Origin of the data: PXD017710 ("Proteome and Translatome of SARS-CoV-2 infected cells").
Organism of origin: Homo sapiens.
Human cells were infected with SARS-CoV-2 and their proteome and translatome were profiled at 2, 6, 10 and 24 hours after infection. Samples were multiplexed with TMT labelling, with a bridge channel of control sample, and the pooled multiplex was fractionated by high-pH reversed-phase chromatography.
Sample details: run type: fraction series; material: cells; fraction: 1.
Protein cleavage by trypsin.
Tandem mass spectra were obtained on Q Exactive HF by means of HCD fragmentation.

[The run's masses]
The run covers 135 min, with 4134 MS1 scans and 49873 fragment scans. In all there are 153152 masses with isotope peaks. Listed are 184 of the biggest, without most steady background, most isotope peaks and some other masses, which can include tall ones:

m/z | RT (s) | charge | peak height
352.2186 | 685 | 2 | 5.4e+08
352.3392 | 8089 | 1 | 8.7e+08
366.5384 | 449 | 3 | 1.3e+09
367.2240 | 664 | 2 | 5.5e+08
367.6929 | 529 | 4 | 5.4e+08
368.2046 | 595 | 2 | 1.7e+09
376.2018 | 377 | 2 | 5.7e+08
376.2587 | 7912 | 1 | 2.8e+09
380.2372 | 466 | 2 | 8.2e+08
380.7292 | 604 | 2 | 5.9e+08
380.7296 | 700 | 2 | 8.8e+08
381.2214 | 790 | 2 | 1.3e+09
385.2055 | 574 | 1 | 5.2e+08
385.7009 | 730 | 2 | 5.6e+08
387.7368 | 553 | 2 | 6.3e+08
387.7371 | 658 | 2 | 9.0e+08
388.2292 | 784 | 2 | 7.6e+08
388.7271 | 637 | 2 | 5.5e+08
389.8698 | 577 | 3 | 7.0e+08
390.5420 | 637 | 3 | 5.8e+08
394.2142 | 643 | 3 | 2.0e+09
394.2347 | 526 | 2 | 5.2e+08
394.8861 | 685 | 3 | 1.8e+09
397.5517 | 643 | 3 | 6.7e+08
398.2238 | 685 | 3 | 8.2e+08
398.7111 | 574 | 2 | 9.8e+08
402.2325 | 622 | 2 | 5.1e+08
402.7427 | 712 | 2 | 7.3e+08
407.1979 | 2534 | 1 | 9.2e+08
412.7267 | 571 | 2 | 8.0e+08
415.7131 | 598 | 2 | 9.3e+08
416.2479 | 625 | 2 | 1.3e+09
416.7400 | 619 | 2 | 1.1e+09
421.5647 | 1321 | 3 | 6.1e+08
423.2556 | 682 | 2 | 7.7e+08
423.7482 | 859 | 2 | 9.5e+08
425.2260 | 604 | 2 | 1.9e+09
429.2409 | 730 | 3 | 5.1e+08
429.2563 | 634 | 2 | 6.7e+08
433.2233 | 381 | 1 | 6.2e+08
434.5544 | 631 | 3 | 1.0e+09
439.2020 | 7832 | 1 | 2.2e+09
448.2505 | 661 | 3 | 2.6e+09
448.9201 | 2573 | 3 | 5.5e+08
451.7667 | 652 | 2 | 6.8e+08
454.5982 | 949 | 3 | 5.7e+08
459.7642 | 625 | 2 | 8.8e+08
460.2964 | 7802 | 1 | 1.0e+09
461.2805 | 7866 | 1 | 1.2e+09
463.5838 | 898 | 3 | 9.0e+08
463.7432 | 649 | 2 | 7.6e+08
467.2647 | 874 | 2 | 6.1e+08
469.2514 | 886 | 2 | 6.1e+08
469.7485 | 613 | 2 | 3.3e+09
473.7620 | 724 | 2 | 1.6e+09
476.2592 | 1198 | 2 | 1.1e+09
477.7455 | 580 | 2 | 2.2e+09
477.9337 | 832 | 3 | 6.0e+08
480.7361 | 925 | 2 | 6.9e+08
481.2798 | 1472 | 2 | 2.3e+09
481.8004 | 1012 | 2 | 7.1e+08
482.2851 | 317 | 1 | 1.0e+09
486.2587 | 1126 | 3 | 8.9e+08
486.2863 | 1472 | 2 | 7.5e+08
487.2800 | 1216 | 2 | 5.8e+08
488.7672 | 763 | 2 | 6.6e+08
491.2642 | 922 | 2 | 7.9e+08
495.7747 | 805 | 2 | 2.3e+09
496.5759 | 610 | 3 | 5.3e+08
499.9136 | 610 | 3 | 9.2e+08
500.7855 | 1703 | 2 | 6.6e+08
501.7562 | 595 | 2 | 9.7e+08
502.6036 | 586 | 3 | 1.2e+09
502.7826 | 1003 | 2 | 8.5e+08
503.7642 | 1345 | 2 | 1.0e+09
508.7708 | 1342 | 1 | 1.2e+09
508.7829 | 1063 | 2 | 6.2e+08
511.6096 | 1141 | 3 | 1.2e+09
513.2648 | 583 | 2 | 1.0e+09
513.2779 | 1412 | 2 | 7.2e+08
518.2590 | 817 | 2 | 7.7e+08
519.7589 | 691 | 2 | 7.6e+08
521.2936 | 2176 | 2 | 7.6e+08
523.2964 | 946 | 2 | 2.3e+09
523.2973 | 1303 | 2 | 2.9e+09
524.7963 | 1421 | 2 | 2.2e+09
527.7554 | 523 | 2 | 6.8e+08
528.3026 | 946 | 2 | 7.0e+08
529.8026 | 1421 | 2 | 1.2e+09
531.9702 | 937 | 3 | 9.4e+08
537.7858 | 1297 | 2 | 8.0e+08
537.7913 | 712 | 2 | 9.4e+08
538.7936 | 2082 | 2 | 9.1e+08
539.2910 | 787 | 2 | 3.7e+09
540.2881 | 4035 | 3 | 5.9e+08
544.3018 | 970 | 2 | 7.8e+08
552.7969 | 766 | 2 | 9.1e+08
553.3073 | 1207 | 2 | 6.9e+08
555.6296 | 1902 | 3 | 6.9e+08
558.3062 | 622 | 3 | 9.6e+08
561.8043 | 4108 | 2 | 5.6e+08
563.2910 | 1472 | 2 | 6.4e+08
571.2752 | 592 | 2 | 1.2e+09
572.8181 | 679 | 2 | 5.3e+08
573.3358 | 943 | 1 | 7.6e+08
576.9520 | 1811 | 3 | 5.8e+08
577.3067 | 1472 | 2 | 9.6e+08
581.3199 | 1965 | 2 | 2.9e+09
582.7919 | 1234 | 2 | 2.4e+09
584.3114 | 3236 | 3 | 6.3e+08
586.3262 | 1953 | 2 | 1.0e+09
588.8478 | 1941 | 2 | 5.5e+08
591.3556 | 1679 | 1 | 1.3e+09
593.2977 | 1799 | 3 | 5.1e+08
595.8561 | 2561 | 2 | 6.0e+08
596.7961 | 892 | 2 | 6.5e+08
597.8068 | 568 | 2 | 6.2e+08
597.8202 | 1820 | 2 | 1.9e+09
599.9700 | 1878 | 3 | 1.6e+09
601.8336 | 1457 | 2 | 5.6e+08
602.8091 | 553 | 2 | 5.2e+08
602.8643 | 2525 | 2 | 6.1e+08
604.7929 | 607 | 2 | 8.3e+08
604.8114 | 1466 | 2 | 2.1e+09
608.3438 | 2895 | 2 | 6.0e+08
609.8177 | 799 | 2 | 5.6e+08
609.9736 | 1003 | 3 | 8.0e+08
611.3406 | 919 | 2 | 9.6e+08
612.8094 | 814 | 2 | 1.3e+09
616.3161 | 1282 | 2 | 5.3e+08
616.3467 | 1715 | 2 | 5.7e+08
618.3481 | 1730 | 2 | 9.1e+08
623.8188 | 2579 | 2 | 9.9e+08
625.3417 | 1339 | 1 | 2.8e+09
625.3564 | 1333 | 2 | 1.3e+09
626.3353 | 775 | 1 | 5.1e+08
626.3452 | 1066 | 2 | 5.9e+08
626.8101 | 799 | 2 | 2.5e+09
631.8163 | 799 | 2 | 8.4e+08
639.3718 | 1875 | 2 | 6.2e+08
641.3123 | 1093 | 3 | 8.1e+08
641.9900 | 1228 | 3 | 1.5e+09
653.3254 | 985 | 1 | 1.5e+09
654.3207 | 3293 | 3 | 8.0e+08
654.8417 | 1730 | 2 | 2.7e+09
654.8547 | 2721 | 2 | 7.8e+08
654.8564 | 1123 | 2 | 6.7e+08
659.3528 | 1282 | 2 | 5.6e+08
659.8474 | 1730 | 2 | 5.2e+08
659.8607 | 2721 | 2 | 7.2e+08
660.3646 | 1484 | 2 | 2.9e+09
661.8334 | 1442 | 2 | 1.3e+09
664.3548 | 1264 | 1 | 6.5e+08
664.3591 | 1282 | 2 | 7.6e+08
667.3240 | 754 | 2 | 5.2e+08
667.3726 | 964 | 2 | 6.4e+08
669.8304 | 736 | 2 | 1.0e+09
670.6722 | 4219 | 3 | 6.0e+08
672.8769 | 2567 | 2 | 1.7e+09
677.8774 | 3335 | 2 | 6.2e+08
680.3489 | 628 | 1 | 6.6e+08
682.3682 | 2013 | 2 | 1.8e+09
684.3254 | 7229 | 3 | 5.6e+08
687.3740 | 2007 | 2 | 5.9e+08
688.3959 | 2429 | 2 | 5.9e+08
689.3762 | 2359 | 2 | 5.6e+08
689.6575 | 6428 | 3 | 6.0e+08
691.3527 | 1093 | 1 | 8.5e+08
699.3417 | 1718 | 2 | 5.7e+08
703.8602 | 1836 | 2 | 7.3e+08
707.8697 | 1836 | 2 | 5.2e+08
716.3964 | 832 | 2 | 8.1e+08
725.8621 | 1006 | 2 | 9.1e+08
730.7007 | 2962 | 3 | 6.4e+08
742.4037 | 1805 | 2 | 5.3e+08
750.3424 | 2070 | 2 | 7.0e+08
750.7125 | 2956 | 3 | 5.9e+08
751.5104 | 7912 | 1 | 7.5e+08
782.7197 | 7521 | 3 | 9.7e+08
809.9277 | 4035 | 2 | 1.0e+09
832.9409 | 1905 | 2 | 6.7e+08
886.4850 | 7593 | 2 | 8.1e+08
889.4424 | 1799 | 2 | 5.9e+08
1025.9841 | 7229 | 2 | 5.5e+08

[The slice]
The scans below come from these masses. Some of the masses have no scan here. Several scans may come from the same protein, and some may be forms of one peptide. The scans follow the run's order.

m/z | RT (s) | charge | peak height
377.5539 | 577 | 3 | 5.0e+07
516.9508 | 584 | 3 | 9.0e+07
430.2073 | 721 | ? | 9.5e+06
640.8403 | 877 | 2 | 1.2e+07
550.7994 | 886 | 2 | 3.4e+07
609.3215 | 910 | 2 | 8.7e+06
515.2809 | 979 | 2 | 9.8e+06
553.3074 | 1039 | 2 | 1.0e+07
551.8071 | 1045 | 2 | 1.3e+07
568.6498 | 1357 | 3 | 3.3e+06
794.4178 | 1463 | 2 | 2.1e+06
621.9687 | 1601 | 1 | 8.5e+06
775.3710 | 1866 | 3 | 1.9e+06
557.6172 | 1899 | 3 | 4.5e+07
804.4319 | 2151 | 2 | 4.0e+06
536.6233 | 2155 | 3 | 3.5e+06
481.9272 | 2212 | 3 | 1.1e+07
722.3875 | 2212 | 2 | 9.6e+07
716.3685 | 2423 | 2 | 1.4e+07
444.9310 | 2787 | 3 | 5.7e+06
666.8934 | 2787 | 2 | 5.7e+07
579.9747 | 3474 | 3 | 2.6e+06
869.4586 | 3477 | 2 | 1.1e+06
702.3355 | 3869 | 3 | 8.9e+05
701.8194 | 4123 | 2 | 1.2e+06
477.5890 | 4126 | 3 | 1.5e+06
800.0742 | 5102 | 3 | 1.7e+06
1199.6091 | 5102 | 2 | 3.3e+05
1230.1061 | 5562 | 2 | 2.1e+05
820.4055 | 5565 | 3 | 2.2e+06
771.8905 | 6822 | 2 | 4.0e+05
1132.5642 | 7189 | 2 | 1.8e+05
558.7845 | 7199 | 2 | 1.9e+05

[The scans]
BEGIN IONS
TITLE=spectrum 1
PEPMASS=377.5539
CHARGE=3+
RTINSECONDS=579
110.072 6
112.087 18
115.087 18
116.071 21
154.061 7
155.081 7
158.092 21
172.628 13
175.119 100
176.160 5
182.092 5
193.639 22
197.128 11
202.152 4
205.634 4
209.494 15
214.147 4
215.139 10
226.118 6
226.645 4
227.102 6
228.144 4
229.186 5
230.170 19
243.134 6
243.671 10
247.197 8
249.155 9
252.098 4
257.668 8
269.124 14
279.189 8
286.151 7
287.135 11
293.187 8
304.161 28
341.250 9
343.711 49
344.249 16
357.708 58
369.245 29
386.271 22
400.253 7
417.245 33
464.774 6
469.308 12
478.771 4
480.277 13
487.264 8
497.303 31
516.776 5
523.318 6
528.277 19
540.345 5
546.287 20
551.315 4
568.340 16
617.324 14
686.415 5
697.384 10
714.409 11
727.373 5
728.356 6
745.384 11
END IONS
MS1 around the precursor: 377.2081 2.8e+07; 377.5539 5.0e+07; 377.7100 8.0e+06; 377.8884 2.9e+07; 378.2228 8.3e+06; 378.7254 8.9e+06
Proposed sequence: (tmt)-RQAEIER (confidence 0.99)
Source protein: LIM domain only protein 7 (LMO7, Q8WWI1)
Fragment ions: 175.119 [y1], 357.708 [b4^2], 417.245 [y3], 497.303 [b2-NH3], 304.161 [y2], 386.271 [b1], 193.639 [b1^2], 158.092 [y1-NH3], 546.287 [y4], 230.170 [intact tag], 528.277 [y4-H2O], 112.087 [imm. R-NH3], 568.340 [b3-NH3], 617.324 [y5], 745.384 [y6], 714.409 [b4], 287.135 [y2-NH3], 215.139 [int EI-CO], 697.384 [b4-NH3], 249.155 [b2-NH3^2], 293.187 [b3^2], 257.668 [b2^2], 286.151 [y2-H2O], 728.356 [y6-NH3], 243.134 [int EI], 727.373 [y6-H2O], 686.415 [a4], 478.771 [b6^2]

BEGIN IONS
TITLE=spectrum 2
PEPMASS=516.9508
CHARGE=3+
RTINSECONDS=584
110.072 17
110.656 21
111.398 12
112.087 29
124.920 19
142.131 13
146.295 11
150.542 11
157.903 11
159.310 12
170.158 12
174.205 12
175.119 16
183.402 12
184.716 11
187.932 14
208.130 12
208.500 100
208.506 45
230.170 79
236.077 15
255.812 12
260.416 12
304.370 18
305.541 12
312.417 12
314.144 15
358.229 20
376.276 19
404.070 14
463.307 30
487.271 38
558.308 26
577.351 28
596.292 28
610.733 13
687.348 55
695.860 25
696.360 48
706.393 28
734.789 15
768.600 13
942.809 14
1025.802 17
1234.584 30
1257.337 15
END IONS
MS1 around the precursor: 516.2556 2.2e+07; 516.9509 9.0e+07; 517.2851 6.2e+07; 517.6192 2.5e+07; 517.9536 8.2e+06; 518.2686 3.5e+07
Proposed sequence: (tmt)-QEAERENSK(tmt) (confidence 0.99)
Source protein: LIM domain only protein 7 (LMO7, Q8WWI1)
Fragment ions: 230.170 [intact tag], 687.348 [b4], 487.271 [b2], 463.307 [y2], 112.087 [imm. R-NH3], 577.351 [y3], 706.393 [y4], 558.308 [b3], 358.229 [b1], 376.276 [y1]

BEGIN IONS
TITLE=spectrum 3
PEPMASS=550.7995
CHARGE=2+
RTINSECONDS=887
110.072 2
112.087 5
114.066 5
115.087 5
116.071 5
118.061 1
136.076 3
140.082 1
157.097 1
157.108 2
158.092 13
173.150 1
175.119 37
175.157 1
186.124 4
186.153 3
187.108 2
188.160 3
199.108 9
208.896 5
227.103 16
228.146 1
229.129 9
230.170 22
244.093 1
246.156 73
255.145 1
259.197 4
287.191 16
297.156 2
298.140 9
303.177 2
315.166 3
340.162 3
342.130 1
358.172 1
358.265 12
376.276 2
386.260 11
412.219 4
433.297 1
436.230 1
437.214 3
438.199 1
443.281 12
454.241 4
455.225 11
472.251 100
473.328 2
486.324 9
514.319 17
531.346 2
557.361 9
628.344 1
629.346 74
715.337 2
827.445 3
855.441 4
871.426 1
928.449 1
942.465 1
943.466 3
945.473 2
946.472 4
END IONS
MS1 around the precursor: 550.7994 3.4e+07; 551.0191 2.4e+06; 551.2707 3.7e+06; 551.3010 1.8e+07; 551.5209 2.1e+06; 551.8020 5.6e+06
Proposed sequence: (tmt)-GVGADPEAR (confidence 0.99)
Source protein: Ribosomal RNA processing protein 1 homolog A (RRP1, P56182)
Fragment ions: 472.251 [y4], 629.346 [b5], 246.156 [y2], 175.119 [y1], 230.170 [intact tag], 514.319 [b4], 227.103 [int PE], 287.191 [b1], 158.092 [y1-NH3], 358.265 [a2], 443.281 [b3], 455.225 [y4-NH3], 386.260 [b2], 486.324 [a4], 229.129 [y2-NH3], 298.140 [int PEA], 199.108 [int PE-CO], 112.087 [imm. R-NH3], 454.241 [y4-H2O], 259.197 [a1], 855.441 [b7], 827.445 [a7], 715.337 [y7], 157.108 [y1-H2O], 342.130 [int DPE], 244.093 [int GAD], 358.172 [y7^2], 228.146 [y2-H2O], 157.097 [int VG]

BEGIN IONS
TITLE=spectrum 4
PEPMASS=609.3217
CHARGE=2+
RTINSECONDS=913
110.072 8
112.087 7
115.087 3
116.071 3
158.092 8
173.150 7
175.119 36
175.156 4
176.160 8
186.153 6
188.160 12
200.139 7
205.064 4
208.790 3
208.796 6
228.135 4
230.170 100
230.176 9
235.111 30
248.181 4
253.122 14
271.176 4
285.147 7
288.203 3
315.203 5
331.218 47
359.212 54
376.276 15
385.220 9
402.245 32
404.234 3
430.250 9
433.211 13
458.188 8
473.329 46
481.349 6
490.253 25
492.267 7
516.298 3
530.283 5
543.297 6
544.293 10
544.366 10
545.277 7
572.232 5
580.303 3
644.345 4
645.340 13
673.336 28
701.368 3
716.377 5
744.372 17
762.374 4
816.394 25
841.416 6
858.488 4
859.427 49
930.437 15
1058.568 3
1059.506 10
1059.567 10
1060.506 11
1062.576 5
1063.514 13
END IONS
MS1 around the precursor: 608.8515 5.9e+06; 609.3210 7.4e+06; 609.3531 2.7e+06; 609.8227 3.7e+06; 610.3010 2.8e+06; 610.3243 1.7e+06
Proposed sequence: (tmt)-EPSTGDNIR (confidence 0.99)
Source protein: Small integral membrane protein 7 (SMIM7, Q9BQ49)
Fragment ions: 230.170 [intact tag], 359.212 [b1], 859.427 [y8], 331.218 [a1], 175.119 [y1], 402.245 [y3], 816.394 [b6], 930.437 [b7], 385.220 [y3-NH3], 458.188 [int PSTGD], 158.092 [y1-NH3], 112.087 [imm. R-NH3], 543.297 [b3], 841.416 [y8-H2O], 572.232 [int PSTGDN], 644.345 [b4], 271.176 [y2-NH3], 762.374 [y7], 288.203 [y2], 701.368 [b5]

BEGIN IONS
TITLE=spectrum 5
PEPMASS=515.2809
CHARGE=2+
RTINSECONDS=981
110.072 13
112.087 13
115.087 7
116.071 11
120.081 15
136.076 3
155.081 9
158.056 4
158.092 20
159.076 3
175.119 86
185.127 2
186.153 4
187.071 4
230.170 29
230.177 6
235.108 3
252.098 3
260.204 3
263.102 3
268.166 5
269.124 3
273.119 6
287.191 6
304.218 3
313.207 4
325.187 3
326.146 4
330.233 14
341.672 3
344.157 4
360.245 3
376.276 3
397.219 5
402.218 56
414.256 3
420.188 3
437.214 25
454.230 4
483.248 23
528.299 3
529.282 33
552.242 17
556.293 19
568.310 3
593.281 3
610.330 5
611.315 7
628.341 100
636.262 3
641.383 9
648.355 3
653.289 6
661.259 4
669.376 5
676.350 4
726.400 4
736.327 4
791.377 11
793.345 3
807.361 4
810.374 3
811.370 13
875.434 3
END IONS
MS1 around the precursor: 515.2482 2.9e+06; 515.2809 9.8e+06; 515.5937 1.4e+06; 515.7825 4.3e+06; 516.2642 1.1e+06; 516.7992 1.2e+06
Proposed sequence: (tmt)-GDPGLGER (confidence 0.99)
Source protein: 182 kDa tankyrase-1-binding protein (TNKS1BP1, Q9C0C2)
Fragment ions: 628.341 [y6], 175.119 [y1], 402.218 [b2], 230.170 [intact tag], 158.092 [y1-NH3], 556.293 [b4], 112.087 [imm. R-NH3], 641.383 [a5], 155.081 [int PG], 611.315 [y6-NH3], 287.191 [b1], 610.330 [y6-H2O], 268.166 [int PGL], 669.376 [b5], 344.157 [y3-NH3], 726.400 [b6], 454.230 [int PGLGE], 187.071 [int GE], 325.187 [int PGLG], 528.299 [a4], 159.076 [int GE-CO]

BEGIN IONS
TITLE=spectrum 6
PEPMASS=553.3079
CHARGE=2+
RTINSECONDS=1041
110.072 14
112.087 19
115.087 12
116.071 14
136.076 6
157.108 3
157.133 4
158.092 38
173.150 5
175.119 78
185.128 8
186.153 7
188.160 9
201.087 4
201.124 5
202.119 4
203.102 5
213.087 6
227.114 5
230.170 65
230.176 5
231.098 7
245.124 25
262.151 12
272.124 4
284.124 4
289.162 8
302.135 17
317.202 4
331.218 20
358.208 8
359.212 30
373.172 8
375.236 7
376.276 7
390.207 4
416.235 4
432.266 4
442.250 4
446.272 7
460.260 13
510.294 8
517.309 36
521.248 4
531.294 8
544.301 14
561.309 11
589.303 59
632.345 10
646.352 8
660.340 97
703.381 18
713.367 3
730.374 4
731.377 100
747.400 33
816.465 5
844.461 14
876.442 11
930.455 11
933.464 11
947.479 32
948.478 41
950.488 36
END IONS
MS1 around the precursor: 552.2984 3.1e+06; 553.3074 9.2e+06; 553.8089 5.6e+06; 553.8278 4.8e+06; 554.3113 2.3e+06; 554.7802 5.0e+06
Proposed sequence: (tmt)-ETEAALSR (confidence 0.99)
Source protein: Huntingtin-interacting protein 1-related protein (HIP1R, O75146)
Fragment ions: 731.377 [b5], 660.340 [b4], 175.119 [y1], 230.170 [intact tag], 589.303 [b3], 158.092 [y1-NH3], 517.309 [y5], 747.400 [y7], 359.212 [b1], 245.124 [y2-NH3], 331.218 [a1], 112.087 [imm. R-NH3], 703.381 [a5], 302.135 [int TEA], 844.461 [b6], 544.301 [precursor-H2O^2], 460.260 [b2], 262.151 [y2], 561.309 [a3], 632.345 [a4], 358.208 [y3-NH3], 373.172 [int TEAA], 646.352 [y6], 185.128 [int AL], 231.098 [int TE], 375.236 [y3], 446.272 [y4], 213.087 [int TE-H2O], 201.124 [int LS], 203.102 [int TE-CO], 816.465 [a6], 272.124 [int EAA], 201.087 [int EA], 157.133 [int AL-CO], 284.124 [int TEA-H2O], 432.266 [a2], 730.374 [y7-NH3], 442.250 [b2-H2O], 713.367 [b5-H2O], 157.108 [y1-H2O]

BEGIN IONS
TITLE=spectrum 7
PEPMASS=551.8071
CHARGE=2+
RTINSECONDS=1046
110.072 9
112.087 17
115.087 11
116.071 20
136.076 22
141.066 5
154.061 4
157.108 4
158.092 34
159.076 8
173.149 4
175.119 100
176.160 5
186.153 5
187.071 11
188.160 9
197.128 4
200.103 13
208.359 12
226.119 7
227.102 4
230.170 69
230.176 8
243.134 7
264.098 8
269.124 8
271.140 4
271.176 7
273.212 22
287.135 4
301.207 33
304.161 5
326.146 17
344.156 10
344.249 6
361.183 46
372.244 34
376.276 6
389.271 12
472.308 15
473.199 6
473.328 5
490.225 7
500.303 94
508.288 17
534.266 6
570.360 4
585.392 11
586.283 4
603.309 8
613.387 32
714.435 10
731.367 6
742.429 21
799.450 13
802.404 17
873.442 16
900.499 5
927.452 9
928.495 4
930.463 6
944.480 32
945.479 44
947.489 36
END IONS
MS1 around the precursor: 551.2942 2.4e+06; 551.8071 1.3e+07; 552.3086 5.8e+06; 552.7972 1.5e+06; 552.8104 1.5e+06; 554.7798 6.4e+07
Proposed sequence: (tmt)-AAQLEGER (confidence 0.99)
Source protein: Huntingtin-interacting protein 1-related protein (HIP1R, O75146)
Fragment ions: 175.119 [y1], 500.303 [b3], 230.170 [intact tag], 361.183 [y3], 372.244 [b2], 158.092 [y1-NH3], 301.207 [b1], 613.387 [b4], 273.212 [a1], 742.429 [b5], 802.404 [y7], 112.087 [imm. R-NH3], 472.308 [a3], 799.450 [b6], 200.103 [int AQ], 585.392 [a4], 187.071 [int EG], 344.156 [y3-NH3], 714.435 [a5], 603.309 [y5], 159.076 [int EG-CO], 243.134 [int LE], 490.225 [y4], 473.199 [y4-NH3], 344.249 [a2], 731.367 [y6], 900.499 [a7], 304.161 [y2], 586.283 [y5-NH3], 157.108 [y1-H2O], 928.495 [b7], 287.135 [y2-NH3]

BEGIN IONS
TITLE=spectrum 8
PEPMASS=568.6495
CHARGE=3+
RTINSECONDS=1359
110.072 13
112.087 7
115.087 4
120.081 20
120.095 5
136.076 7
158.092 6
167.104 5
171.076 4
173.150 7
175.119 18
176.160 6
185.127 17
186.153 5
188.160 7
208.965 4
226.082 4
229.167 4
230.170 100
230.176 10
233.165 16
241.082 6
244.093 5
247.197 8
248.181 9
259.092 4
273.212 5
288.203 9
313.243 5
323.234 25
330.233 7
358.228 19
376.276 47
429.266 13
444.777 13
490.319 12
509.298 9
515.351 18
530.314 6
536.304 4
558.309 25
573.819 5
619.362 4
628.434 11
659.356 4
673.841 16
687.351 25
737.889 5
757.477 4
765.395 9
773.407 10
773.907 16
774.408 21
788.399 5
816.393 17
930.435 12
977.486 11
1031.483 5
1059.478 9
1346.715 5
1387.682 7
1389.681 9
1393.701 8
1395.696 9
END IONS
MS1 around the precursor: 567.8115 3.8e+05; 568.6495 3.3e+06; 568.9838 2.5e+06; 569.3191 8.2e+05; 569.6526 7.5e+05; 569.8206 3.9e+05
Proposed sequence: (tmt)-QAEEENELRK(tmt) (confidence 0.99)
Source protein: Formin-like protein 2 (FMNL2, Q96PY5)
Fragment ions: 230.170 [intact tag], 376.276 [y1], 558.309 [b3], 323.234 [y3^2], 687.351 [b4], 358.228 [b1], 515.351 [y2-NH3], 816.393 [b5], 429.266 [b2], 444.777 [y5^2], 930.435 [b6], 628.434 [y3-NH3], 1059.478 [b7], 509.298 [y6^2], 330.233 [a1], 112.087 [imm. R-NH3], 530.314 [a3], 788.399 [a5], 1031.483 [a7], 1346.715 [y9], 573.819 [y7^2], 659.356 [a4], 757.477 [y4-NH3]

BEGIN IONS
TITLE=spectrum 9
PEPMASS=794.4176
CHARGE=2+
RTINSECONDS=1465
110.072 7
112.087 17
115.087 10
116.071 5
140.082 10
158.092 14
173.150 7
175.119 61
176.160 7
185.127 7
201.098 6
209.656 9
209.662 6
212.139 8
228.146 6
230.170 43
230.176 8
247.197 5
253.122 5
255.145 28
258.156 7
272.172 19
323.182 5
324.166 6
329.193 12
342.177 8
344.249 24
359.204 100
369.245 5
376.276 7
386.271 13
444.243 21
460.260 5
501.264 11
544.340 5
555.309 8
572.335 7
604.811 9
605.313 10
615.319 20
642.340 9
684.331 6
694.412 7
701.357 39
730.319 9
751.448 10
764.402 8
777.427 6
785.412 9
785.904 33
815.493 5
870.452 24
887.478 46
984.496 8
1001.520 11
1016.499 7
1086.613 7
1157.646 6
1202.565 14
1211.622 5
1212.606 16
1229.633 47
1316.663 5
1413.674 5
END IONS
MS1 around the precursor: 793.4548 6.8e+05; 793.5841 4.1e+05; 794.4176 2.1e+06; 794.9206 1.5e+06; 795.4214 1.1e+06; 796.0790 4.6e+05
Proposed sequence: (tmt)-RGESLDNLDSPR (confidence 0.99)
Source protein: LIM domain only protein 7 (LMO7, Q8WWI1)
Fragment ions: 359.204 [y3], 175.119 [y1], 1229.633 [b9], 887.478 [b6], 230.170 [intact tag], 701.357 [y6], 785.904 [precursor-NH3^2], 255.145 [y2-NH3], 870.452 [b6-NH3], 444.243 [b6^2], 615.319 [b9^2], 272.172 [y2], 112.087 [imm. R-NH3], 1212.606 [b9-NH3], 158.092 [y1-NH3], 1202.565 [y11], 386.271 [b1], 1001.520 [b7], 501.264 [b7^2], 785.412 [precursor-H2O^2], 642.340 [b4-NH3], 984.496 [b7-NH3], 555.309 [b3-NH3], 342.177 [y3-NH3], 572.335 [b3], 1016.499 [y9], 684.331 [y6-NH3], 1211.622 [b9-H2O], 544.340 [a3], 1316.663 [b10]

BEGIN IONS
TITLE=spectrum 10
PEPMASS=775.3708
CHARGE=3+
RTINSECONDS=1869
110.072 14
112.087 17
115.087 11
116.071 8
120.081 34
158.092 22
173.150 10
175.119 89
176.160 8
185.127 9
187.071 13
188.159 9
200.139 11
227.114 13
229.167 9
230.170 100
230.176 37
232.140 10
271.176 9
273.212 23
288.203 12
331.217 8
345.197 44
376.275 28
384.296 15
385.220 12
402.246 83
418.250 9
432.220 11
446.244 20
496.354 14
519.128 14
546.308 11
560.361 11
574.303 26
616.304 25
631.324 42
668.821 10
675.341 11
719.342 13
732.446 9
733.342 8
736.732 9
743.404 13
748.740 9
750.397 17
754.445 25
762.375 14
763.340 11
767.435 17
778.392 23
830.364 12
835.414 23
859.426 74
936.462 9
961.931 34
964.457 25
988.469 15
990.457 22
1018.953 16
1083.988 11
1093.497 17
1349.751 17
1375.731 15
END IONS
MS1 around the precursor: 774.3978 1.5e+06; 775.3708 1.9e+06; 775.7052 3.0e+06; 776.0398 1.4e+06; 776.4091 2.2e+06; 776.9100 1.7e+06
Against scan 4, the neutral mass is about 1106.46 Da heavier. The peaks in common include that scan's y1, y2, y3, y7 and y8.
Proposed sequence: (tmt)-DTQGFGEESREPSTGDNIR (confidence 0.99)
Source protein: Small integral membrane protein 7 (SMIM7, Q9BQ49)
Fragment ions: 230.170 [intact tag], 175.119 [y1], 402.246 [y3], 859.426 [y8], 345.197 [b1], 631.324 [b4], 961.931 [b16^2], 120.081 [imm. F], 574.303 [b3], 964.457 [b7], 616.304 [y11^2], 835.414 [b6], 778.392 [b5], 990.457 [y18^2], 158.092 [y1-NH3], 446.244 [b2], 1093.497 [b8], 112.087 [imm. R-NH3], 750.397 [a5], 1018.953 [b17^2], 988.469 [y9], 762.375 [y7], 187.071 [int GE], 385.220 [y3-NH3], 288.203 [y2], 546.308 [a3], 675.341 [y6], 668.821 [b10^2], 936.462 [a7], 418.250 [a2], 271.176 [y2-NH3], 733.342 [b11^2]

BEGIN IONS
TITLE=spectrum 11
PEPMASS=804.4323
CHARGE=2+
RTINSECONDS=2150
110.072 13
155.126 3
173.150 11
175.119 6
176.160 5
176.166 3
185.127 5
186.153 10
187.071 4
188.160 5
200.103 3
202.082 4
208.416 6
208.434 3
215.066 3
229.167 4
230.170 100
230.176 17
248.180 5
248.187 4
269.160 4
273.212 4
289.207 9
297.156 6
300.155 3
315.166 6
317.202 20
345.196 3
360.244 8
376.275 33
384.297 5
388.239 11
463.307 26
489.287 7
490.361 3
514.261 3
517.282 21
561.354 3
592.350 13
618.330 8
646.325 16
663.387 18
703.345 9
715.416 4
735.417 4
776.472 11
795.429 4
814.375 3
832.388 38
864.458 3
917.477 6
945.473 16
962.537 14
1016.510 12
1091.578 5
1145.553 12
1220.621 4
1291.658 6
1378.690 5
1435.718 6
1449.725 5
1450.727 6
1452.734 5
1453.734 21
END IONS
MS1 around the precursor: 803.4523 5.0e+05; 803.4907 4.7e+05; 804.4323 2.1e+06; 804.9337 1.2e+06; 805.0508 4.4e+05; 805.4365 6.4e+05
Proposed sequence: (tmt)-SAEEGELAESK(tmt) (confidence 0.99)
Source protein: 182 kDa tankyrase-1-binding protein (TNKS1BP1, Q9C0C2)
Fragment ions: 230.170 [intact tag], 832.388 [b6], 376.275 [y1], 463.307 [y2], 517.282 [b3], 317.202 [b1], 663.387 [y4], 945.473 [b7], 646.325 [b4], 962.537 [y7], 592.350 [y3], 1016.510 [b8], 1145.553 [b9], 388.239 [b2], 776.472 [y5], 703.345 [b5], 289.207 [a1], 360.244 [a2], 618.330 [a4], 489.287 [a3], 1291.658 [y10], 917.477 [a7], 1091.578 [y8], 185.127 [int LA], 1220.621 [y9], 795.429 [precursor-H2O^2], 187.071 [int EG], 814.375 [b6-H2O], 300.155 [int GEL]

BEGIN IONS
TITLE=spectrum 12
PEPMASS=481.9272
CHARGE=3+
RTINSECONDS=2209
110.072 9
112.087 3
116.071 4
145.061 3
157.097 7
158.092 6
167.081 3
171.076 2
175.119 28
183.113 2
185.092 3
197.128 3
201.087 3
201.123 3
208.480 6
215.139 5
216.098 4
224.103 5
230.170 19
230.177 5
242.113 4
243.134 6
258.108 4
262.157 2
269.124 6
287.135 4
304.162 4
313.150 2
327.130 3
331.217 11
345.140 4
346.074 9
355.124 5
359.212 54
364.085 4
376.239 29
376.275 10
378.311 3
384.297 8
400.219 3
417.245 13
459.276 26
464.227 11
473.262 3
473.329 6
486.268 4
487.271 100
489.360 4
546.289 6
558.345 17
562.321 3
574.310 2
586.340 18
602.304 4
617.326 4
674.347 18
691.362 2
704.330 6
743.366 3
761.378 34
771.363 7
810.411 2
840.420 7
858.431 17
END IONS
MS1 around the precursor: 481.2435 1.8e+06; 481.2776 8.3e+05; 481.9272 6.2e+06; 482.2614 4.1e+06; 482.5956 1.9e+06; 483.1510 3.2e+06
Proposed sequence: (tmt)-EQVPSGAELER (confidence 0.99)
Source protein: LIM domain only protein 7 (LMO7, Q8WWI1)
Fragment ions: 487.271 [b2], 359.212 [b1], 761.378 [y7], 175.119 [y1], 459.276 [a2], 230.170 [intact tag], 586.340 [b3], 674.347 [y6], 858.431 [y8], 558.345 [a3], 417.245 [y3], 331.217 [a1], 157.097 [int PS-CO], 840.420 [y8-H2O], 158.092 [y1-NH3], 243.134 [int EL], 546.289 [y4], 224.103 [int PSG-H2O], 215.139 [int EL-CO], 287.135 [y2-NH3], 216.098 [int SGA], 617.326 [y5], 258.108 [int GAE], 304.162 [y2], 345.140 [int SGAE], 242.113 [int PSG], 112.087 [imm. R-NH3], 185.092 [int PS], 400.219 [y3-NH3], 201.087 [int AE], 167.081 [int PS-H2O], 145.061 [int SG], 743.366 [y7-H2O], 197.128 [int VP], 313.150 [int PSGA]

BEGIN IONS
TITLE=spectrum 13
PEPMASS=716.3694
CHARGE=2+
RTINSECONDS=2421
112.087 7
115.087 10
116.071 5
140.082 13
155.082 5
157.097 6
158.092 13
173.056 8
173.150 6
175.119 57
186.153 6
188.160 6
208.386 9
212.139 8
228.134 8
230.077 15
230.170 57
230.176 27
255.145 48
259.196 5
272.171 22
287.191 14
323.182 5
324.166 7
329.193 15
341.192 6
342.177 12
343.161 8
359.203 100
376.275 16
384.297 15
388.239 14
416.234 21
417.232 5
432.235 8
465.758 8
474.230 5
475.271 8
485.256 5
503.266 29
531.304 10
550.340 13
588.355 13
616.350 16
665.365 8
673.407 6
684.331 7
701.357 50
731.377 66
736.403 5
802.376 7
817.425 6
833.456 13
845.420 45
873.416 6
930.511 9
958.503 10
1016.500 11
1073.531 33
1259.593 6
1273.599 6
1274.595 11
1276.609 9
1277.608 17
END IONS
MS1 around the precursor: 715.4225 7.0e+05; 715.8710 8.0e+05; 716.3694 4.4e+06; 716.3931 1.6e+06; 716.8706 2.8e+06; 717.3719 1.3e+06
Compared with scan 9, the neutral mass is about 156.10 Da lighter. The peaks in common include scan 9's y1, y2, y3, y6 and y9. Shifted by that mass: that scan's b3 to 416.234 (b2 here), b6 to 731.377 (b5 here), b7 to 845.420 (b6 here), b9 to 1073.531 (b8 here).
Proposed sequence: (tmt)-GESLDNLDSPR (confidence 0.99)
Source protein: LIM domain only protein 7 (LMO7, Q8WWI1)
Fragment ions: 359.203 [y3], 731.377 [b5], 175.119 [y1], 230.170 [intact tag], 701.357 [y6], 255.145 [y2-NH3], 845.420 [b6], 1073.531 [b8], 503.266 [b3], 272.171 [y2], 416.234 [b2], 616.350 [b4], 230.077 [int DN], 388.239 [a2], 287.191 [b1], 158.092 [y1-NH3], 588.355 [a4], 342.177 [y3-NH3], 1016.500 [y9], 958.503 [b7], 930.511 [a7], 475.271 [a3], 343.161 [int LDN], 228.134 [int NL], 112.087 [imm. R-NH3], 684.331 [y6-NH3], 341.192 [y3-H2O], 817.425 [a6], 259.196 [a1], 474.230 [y4], 485.256 [b3-H2O]

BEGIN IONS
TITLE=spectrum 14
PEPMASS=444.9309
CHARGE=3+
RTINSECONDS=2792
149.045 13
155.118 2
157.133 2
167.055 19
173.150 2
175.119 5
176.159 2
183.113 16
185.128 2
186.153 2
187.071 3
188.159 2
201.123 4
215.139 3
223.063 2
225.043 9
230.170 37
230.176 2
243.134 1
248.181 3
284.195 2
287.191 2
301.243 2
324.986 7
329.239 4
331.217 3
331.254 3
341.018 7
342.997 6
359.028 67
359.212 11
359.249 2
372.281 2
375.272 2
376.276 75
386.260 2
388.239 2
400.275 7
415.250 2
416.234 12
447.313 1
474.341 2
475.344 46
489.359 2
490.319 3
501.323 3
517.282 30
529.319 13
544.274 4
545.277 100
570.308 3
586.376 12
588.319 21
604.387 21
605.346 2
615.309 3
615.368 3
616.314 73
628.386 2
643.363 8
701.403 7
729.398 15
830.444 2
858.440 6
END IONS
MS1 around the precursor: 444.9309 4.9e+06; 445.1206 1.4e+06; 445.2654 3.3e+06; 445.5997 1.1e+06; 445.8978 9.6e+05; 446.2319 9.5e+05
Proposed sequence: (tmt)-EGEALEVK(tmt) (confidence 0.99)
Source protein: Mitochondrial import receptor subunit TOM70 (TOMM70, O94826)
Fragment ions: 545.277 [b3], 376.276 [y1], 616.314 [b4], 475.344 [y2], 230.170 [intact tag], 517.282 [a3], 588.319 [a4], 604.387 [y3], 729.398 [b5], 416.234 [b2], 586.376 [y3-H2O], 359.212 [b1], 701.403 [a5], 858.440 [b6], 215.139 [int LE-CO], 331.217 [a1], 187.071 [int GE], 157.133 [int AL-CO], 830.444 [a6], 359.249 [y1-NH3], 185.128 [int AL], 388.239 [a2], 243.134 [int LE]

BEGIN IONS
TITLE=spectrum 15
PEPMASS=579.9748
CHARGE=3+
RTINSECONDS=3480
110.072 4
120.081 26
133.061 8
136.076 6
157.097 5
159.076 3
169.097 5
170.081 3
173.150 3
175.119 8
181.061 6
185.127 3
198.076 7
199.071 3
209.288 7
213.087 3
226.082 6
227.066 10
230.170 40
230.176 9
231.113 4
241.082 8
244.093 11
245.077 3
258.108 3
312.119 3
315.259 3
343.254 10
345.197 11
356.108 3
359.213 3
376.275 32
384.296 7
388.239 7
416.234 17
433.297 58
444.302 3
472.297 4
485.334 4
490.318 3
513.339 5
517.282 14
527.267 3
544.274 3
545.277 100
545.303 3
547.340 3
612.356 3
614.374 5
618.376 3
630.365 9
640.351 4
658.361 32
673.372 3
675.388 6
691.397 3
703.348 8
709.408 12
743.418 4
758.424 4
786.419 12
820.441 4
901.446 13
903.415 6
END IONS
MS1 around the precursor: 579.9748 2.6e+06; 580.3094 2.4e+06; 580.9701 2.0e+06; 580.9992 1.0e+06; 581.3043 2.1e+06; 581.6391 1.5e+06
Proposed sequence: (tmt)-DAELQDQEFGK(tmt) (confidence 0.99)
Source protein: 182 kDa tankyrase-1-binding protein (TNKS1BP1, Q9C0C2)
Fragment ions: 545.277 [b3], 433.297 [y2], 230.170 [intact tag], 658.361 [b4], 376.275 [y1], 120.081 [imm. F], 416.234 [b2], 517.282 [a3], 901.446 [b6], 786.419 [b5], 709.408 [y4], 345.197 [b1], 244.093 [int QD], 630.365 [a4], 388.239 [a2], 640.351 [b4-H2O], 820.441 [y5-NH3], 758.424 [a5], 258.108 [int QE], 691.397 [y4-H2O], 527.267 [b3-H2O]

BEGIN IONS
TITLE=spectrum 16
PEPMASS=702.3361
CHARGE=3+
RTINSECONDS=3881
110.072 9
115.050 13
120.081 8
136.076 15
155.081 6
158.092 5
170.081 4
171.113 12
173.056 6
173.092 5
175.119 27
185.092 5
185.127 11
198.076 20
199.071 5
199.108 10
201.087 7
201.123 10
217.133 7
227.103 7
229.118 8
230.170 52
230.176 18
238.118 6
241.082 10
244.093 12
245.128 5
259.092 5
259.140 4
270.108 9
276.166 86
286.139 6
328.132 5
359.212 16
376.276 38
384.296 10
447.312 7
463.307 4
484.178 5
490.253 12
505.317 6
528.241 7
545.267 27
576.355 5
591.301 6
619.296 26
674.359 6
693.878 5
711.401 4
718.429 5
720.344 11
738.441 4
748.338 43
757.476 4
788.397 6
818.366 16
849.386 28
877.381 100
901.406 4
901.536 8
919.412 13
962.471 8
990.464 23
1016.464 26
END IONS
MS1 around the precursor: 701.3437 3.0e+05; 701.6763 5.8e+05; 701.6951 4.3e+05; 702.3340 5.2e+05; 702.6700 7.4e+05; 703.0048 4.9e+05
Proposed sequence: (tmt)-EMEEELVPTGSEPGDTR (confidence 0.99)
Source protein: 182 kDa tankyrase-1-binding protein (TNKS1BP1, Q9C0C2)
Fragment ions: 877.381 [b5], 276.166 [y2], 230.170 [intact tag], 748.338 [b4], 849.386 [a5], 545.267 [y5], 175.119 [y1], 619.296 [b3], 1016.464 [y10], 990.464 [b6], 818.366 [y8], 359.212 [b1], 919.412 [y9], 171.113 [int PT-CO], 490.253 [b2], 720.344 [a4], 199.108 [int PT], 241.082 [int EE-H2O], 270.108 [int PGD], 962.471 [a6], 528.241 [y5-NH3], 227.103 [int EP], 591.301 [a3], 173.056 [int GD], 155.081 [int PG], 259.092 [int EE], 158.092 [y1-NH3], 901.406 [y9-H2O], 259.140 [y2-NH3]

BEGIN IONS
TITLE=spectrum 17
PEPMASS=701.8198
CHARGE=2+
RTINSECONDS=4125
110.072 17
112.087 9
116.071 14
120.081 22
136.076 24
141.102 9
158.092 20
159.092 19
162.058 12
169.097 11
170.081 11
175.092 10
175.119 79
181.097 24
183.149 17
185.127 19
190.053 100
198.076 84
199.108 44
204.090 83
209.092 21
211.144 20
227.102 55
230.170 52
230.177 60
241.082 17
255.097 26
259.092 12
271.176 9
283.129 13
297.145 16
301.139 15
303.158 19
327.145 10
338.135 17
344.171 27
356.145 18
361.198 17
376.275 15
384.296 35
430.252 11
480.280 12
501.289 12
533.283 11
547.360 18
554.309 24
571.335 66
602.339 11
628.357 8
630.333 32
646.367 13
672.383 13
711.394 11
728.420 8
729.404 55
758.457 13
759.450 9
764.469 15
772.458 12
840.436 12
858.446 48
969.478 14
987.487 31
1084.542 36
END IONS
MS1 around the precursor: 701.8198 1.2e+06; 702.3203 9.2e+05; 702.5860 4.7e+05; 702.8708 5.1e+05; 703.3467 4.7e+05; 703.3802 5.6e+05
Proposed sequence: (ac)-M(ox)EPEEGTPLWR (confidence 0.99)
Source protein: COMM domain-containing protein 8 (COMMD8, Q9NX08)
Fragment ions: 190.053 [b1], 175.119 [y1], 571.335 [y4], 729.404 [y6], 858.446 [y7], 1084.542 [y9], 987.487 [y8], 344.171 [y2-NH3], 255.097 [b2-CH4SO], 554.309 [y4-NH3], 158.092 [y1-NH3], 159.092 [imm. W], 356.145 [int EPE], 361.198 [y2], 338.135 [int EPE-H2O], 969.478 [y8-H2O], 672.383 [y5], 840.436 [y7-H2O], 162.058 [a1], 711.394 [y6-H2O], 112.087 [imm. R-NH3]

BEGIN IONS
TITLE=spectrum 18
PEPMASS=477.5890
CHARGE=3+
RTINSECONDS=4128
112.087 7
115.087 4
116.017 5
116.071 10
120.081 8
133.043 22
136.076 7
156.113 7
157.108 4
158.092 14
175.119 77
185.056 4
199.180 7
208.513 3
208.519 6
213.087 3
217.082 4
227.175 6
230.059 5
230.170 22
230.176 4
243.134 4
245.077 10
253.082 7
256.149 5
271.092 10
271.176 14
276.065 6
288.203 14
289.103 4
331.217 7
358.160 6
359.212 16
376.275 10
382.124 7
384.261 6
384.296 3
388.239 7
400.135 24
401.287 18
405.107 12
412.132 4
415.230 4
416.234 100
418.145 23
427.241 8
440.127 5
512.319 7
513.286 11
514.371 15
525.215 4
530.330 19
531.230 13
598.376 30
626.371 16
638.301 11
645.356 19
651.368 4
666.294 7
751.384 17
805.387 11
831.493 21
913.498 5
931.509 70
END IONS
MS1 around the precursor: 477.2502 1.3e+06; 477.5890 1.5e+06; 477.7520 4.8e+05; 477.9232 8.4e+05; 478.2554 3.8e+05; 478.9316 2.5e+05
Proposed sequence: (tmt)-EGPLC(cam)DELIR (confidence 0.99)
Source protein: 116 kDa U5 small nuclear ribonucleoprotein component (EFTUD2, Q15029)
Fragment ions: 416.234 [b2], 175.119 [y1], 598.376 [a4], 133.043 [imm. C(cam)], 230.170 [intact tag], 530.330 [y4], 645.356 [y5], 401.287 [y3], 626.371 [b4], 359.212 [b1], 158.092 [y1-NH3], 288.203 [y2], 271.176 [y2-NH3], 405.107 [int C(cam)DE], 513.286 [b3], 805.387 [y6], 245.077 [int DE], 331.217 [a1], 112.087 [imm. R-NH3], 199.180 [int LI-CO], 512.319 [y4-H2O], 388.239 [a2], 384.261 [y3-NH3], 227.175 [int LI], 276.065 [int C(cam)D], 358.160 [int DEL], 243.134 [int EL], 217.082 [int DE-CO], 157.108 [y1-H2O]

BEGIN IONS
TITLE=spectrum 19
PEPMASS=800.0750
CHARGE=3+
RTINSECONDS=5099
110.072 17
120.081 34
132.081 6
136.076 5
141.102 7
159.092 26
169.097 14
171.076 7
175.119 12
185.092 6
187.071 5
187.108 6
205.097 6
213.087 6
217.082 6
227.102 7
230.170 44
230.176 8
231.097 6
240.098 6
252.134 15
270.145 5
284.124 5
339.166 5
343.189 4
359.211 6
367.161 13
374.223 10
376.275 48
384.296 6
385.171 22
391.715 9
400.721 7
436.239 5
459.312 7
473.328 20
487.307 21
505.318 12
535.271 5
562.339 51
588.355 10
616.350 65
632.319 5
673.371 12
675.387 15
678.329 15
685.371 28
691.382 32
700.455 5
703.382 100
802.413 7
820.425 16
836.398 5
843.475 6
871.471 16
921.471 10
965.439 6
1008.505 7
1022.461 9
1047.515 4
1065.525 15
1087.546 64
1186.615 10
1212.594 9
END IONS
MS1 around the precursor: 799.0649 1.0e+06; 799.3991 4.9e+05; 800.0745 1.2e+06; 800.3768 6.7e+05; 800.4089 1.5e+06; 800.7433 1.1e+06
Proposed sequence: (tmt)-GSLESPATDVFGSTEEGEK(tmt) (confidence 0.99)
Source protein: 26S proteasome non-ATPase regulatory subunit 12 (PSMD12, O00232)
Fragment ions: 703.382 [b5], 616.350 [b4], 1087.546 [b9], 562.339 [y3], 376.275 [y1], 230.170 [intact tag], 120.081 [imm. F], 691.382 [y4], 685.371 [b5-H2O], 385.171 [int ESPA], 487.307 [b3], 871.471 [b7], 820.425 [y5], 252.134 [int PAT-H2O], 1065.525 [y8], 675.387 [a5], 169.097 [int PA], 505.318 [y2], 673.371 [y4-H2O], 921.471 [y6], 374.223 [b2], 1186.615 [b10], 588.355 [a4], 1212.594 [y9], 141.102 [int PA-CO], 459.312 [a3], 802.413 [y5-H2O], 1008.505 [y7], 217.082 [int ES], 213.087 [int TE-H2O], 231.097 [int TE], 205.097 [int FG], 843.475 [a7], 185.092 [int SP], 270.145 [int PAT], 187.071 [int EG], 1047.515 [y8-H2O]
Apparently also in the isolation window: (tmt)-EFGDTGEGWETVEMHPAYTEEELRR, 4+, precursor 800.12. Ions: 175.119 [y1], 678.329 [b4], 836.398 [b6], 965.439 [b7], 1022.461 [b8]

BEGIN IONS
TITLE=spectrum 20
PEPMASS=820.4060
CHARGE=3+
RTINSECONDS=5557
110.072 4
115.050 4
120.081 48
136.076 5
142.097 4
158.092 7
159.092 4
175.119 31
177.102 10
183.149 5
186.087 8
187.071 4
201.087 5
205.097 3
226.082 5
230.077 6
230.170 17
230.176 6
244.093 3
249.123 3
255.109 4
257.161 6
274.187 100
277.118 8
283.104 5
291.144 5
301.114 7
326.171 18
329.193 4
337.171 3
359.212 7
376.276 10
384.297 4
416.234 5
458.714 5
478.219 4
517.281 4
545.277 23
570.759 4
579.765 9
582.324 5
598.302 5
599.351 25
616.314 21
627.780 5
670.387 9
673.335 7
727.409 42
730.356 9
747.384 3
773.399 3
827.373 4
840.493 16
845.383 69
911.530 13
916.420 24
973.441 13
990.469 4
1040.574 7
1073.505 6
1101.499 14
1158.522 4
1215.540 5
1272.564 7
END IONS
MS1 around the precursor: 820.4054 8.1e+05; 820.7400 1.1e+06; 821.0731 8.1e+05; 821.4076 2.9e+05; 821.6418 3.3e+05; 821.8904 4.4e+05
Proposed sequence: (tmt)-EGEAGGDAGQGGGFEALGAPLDVR (confidence 0.99)
Source protein: Kelch repeat and BTB domain-containing protein 11 (KBTBD11, O94819)
Fragment ions: 274.187 [y2], 845.383 [b7], 120.081 [imm. F], 727.409 [y7], 175.119 [y1], 599.351 [y5], 916.420 [b8], 545.277 [b3], 616.314 [b4], 326.171 [int PLD], 230.170 [intact tag], 840.493 [y8], 1101.499 [b10], 911.530 [y9], 973.441 [b9], 177.102 [int GF-CO], 670.387 [y6], 730.356 [b6], 277.118 [int FE], 186.087 [int GQ], 359.212 [b1], 673.335 [b5], 1272.564 [b13], 301.114 [int AGGD], 1040.574 [y10], 158.092 [y1-NH3], 230.077 [int GGD], 257.161 [y2-NH3], 1073.505 [a10], 416.234 [b2], 598.302 [b4-H2O], 1215.540 [b12], 201.087 [int EA], 582.324 [y5-NH3], 827.373 [b7-H2O], 1158.522 [b11], 517.281 [a3], 187.071 [int GE], 115.050 [int GG], 249.123 [int FE-CO], 244.093 [int GDA], 205.097 [int GF]

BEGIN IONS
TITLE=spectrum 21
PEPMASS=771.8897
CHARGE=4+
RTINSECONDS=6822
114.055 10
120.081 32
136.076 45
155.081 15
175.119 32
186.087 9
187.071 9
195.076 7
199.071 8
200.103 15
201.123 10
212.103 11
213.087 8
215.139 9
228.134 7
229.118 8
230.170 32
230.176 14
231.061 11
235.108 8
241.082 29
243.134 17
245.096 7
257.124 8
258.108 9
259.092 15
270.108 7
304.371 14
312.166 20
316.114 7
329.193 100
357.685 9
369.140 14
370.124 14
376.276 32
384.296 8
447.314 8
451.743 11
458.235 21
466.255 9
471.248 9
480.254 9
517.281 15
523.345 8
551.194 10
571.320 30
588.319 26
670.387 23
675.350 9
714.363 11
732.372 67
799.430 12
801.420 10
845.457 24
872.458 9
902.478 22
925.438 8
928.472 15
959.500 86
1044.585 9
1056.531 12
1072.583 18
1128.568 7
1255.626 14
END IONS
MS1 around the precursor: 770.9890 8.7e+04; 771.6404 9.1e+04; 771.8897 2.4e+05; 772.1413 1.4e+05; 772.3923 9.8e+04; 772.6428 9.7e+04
Proposed sequence: (tmt)-ESAASGLGGLLEEEGAGAGAAQEEVLEPGR as its M+1 isotope (confidence 0.99)
Source protein: 182 kDa tankyrase-1-binding protein (TNKS1BP1, Q9C0C2)
Fragment ions: 329.193 [y3], 959.500 [b9], 732.372 [b6], 230.170 [intact tag], 175.119 [y1], 571.320 [y5], 241.082 [int EE-H2O], 588.319 [b4], 845.457 [b7], 670.387 [y6], 902.478 [b8], 458.235 [y4], 312.166 [y3-NH3], 1072.583 [b10], 243.134 [int LE], 259.092 [int EE], 928.472 [y8], 517.281 [b3], 155.081 [int PG], 200.103 [int AQ], 1255.626 [y12], 799.430 [y7], 1056.531 [y9], 714.363 [b6-H2O], 201.123 [int EV-CO], 215.139 [int LE-CO], 675.350 [b5], 258.108 [int QE], 186.087 [int GAG], 471.248 [int EEVL], 1044.585 [a10], 187.071 [int EG], 257.124 [int GAGA], 229.118 [int EV], 316.114 [int EEG], 228.134 [int GLG]

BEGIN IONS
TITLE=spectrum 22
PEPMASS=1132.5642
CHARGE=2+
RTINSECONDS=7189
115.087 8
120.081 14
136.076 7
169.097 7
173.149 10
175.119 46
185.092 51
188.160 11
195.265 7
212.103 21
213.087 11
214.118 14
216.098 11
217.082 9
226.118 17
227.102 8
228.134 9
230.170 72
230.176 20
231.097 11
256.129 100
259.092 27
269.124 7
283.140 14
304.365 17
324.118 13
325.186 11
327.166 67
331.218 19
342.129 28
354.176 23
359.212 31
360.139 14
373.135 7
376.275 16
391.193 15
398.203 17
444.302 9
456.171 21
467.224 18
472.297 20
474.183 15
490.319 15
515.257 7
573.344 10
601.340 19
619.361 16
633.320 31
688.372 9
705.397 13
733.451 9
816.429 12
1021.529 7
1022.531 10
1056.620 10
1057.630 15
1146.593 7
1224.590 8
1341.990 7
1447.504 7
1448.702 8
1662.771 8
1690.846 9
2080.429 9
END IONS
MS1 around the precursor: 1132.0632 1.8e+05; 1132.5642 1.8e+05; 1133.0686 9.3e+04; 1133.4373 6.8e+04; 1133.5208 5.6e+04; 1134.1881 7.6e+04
Proposed sequence: no peptide assigned

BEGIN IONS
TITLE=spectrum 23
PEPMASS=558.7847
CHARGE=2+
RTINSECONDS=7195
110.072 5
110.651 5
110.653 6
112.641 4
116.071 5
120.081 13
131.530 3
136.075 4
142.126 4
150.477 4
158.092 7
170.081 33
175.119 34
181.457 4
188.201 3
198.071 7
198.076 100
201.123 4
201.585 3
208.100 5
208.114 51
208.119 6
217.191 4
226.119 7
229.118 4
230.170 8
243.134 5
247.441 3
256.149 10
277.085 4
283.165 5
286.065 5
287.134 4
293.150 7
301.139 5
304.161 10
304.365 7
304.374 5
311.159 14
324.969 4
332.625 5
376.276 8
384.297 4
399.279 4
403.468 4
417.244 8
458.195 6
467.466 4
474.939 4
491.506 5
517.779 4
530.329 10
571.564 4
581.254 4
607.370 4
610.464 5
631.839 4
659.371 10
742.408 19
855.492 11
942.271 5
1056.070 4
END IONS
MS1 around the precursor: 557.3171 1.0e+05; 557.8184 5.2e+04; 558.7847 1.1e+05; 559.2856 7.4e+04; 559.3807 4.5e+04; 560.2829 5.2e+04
Proposed sequence: no peptide assigned

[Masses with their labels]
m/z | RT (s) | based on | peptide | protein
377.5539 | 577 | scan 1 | (tmt)-RQAEIER | LMO7
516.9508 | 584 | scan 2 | (tmt)-QEAERENSK(tmt) | LMO7
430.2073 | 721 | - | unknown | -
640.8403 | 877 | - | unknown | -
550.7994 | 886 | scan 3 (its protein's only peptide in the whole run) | (tmt)-GVGADPEAR | RRP1 (rests on one peptide)
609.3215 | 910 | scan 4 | (tmt)-EPSTGDNIR | SMIM7
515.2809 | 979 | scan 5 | (tmt)-GDPGLGER | TNKS1BP1
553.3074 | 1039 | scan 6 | (tmt)-ETEAALSR | HIP1R
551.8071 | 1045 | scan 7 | (tmt)-AAQLEGER | HIP1R
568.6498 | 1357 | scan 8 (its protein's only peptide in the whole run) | (tmt)-QAEEENELRK(tmt) | FMNL2 (rests on one peptide)
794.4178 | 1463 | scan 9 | (tmt)-RGESLDNLDSPR | LMO7
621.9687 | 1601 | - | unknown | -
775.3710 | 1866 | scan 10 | (tmt)-DTQGFGEESREPSTGDNIR | SMIM7
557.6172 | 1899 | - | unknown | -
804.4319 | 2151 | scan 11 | (tmt)-SAEEGELAESK(tmt) | TNKS1BP1
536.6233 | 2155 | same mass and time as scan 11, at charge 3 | (tmt)-SAEEGELAESK(tmt) | TNKS1BP1
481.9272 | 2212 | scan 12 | (tmt)-EQVPSGAELER | LMO7
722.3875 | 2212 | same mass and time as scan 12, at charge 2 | (tmt)-EQVPSGAELER | LMO7
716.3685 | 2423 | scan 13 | (tmt)-GESLDNLDSPR | LMO7
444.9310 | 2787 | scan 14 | (tmt)-EGEALEVK(tmt) | TOMM70
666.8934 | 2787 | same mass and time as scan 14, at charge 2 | (tmt)-EGEALEVK(tmt) | TOMM70
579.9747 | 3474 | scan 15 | (tmt)-DAELQDQEFGK(tmt) | TNKS1BP1
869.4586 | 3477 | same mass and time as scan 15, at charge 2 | (tmt)-DAELQDQEFGK(tmt) | TNKS1BP1
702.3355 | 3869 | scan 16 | (tmt)-EMEEELVPTGSEPGDTR | TNKS1BP1
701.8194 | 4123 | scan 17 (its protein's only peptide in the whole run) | (ac)-M(ox)EPEEGTPLWR | COMMD8 (rests on one peptide)
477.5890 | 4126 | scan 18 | (tmt)-EGPLC(cam)DELIR | EFTUD2
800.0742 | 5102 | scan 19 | (tmt)-GSLESPATDVFGSTEEGEK(tmt) | PSMD12
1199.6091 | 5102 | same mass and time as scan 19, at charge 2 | (tmt)-GSLESPATDVFGSTEEGEK(tmt) | PSMD12
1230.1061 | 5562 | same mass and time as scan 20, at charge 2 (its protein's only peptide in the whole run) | (tmt)-EGEAGGDAGQGGGFEALGAPLDVR | KBTBD11 (rests on one peptide)
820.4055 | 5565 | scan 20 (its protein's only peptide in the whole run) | (tmt)-EGEAGGDAGQGGGFEALGAPLDVR | KBTBD11 (rests on one peptide)
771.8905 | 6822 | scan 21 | (tmt)-ESAASGLGGLLEEEGAGAGAAQEEVLEPGR as its M+1 isotope | TNKS1BP1
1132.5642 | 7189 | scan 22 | unknown | -
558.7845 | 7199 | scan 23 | unknown | -

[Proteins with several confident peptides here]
- Scans 1, 2, 9, 12 and 13: 5 peptides of LIM domain only protein 7 (LMO7, Q8WWI1). These scans cover residues 1265-1273, 1379-1385, 1457-1467 and 1507-1518 of its 1683 residues.
- Scans 4 and 10: 2 peptides of Small integral membrane protein 7 (SMIM7, Q9BQ49). These scans cover residues 27-45 of its 75 residues.
- Scans 5, 11, 15, 16 and 21: 5 peptides of 182 kDa tankyrase-1-binding protein (TNKS1BP1, Q9C0C2). These scans cover residues 19-35, 765-772, 859-869, 1472-1501 and 1666-1676 of its 1729 residues.
- Scans 6 and 7: 2 peptides of Huntingtin-interacting protein 1-related protein (HIP1R, O75146). These scans cover residues 421-428 and 579-586 of its 1068 residues.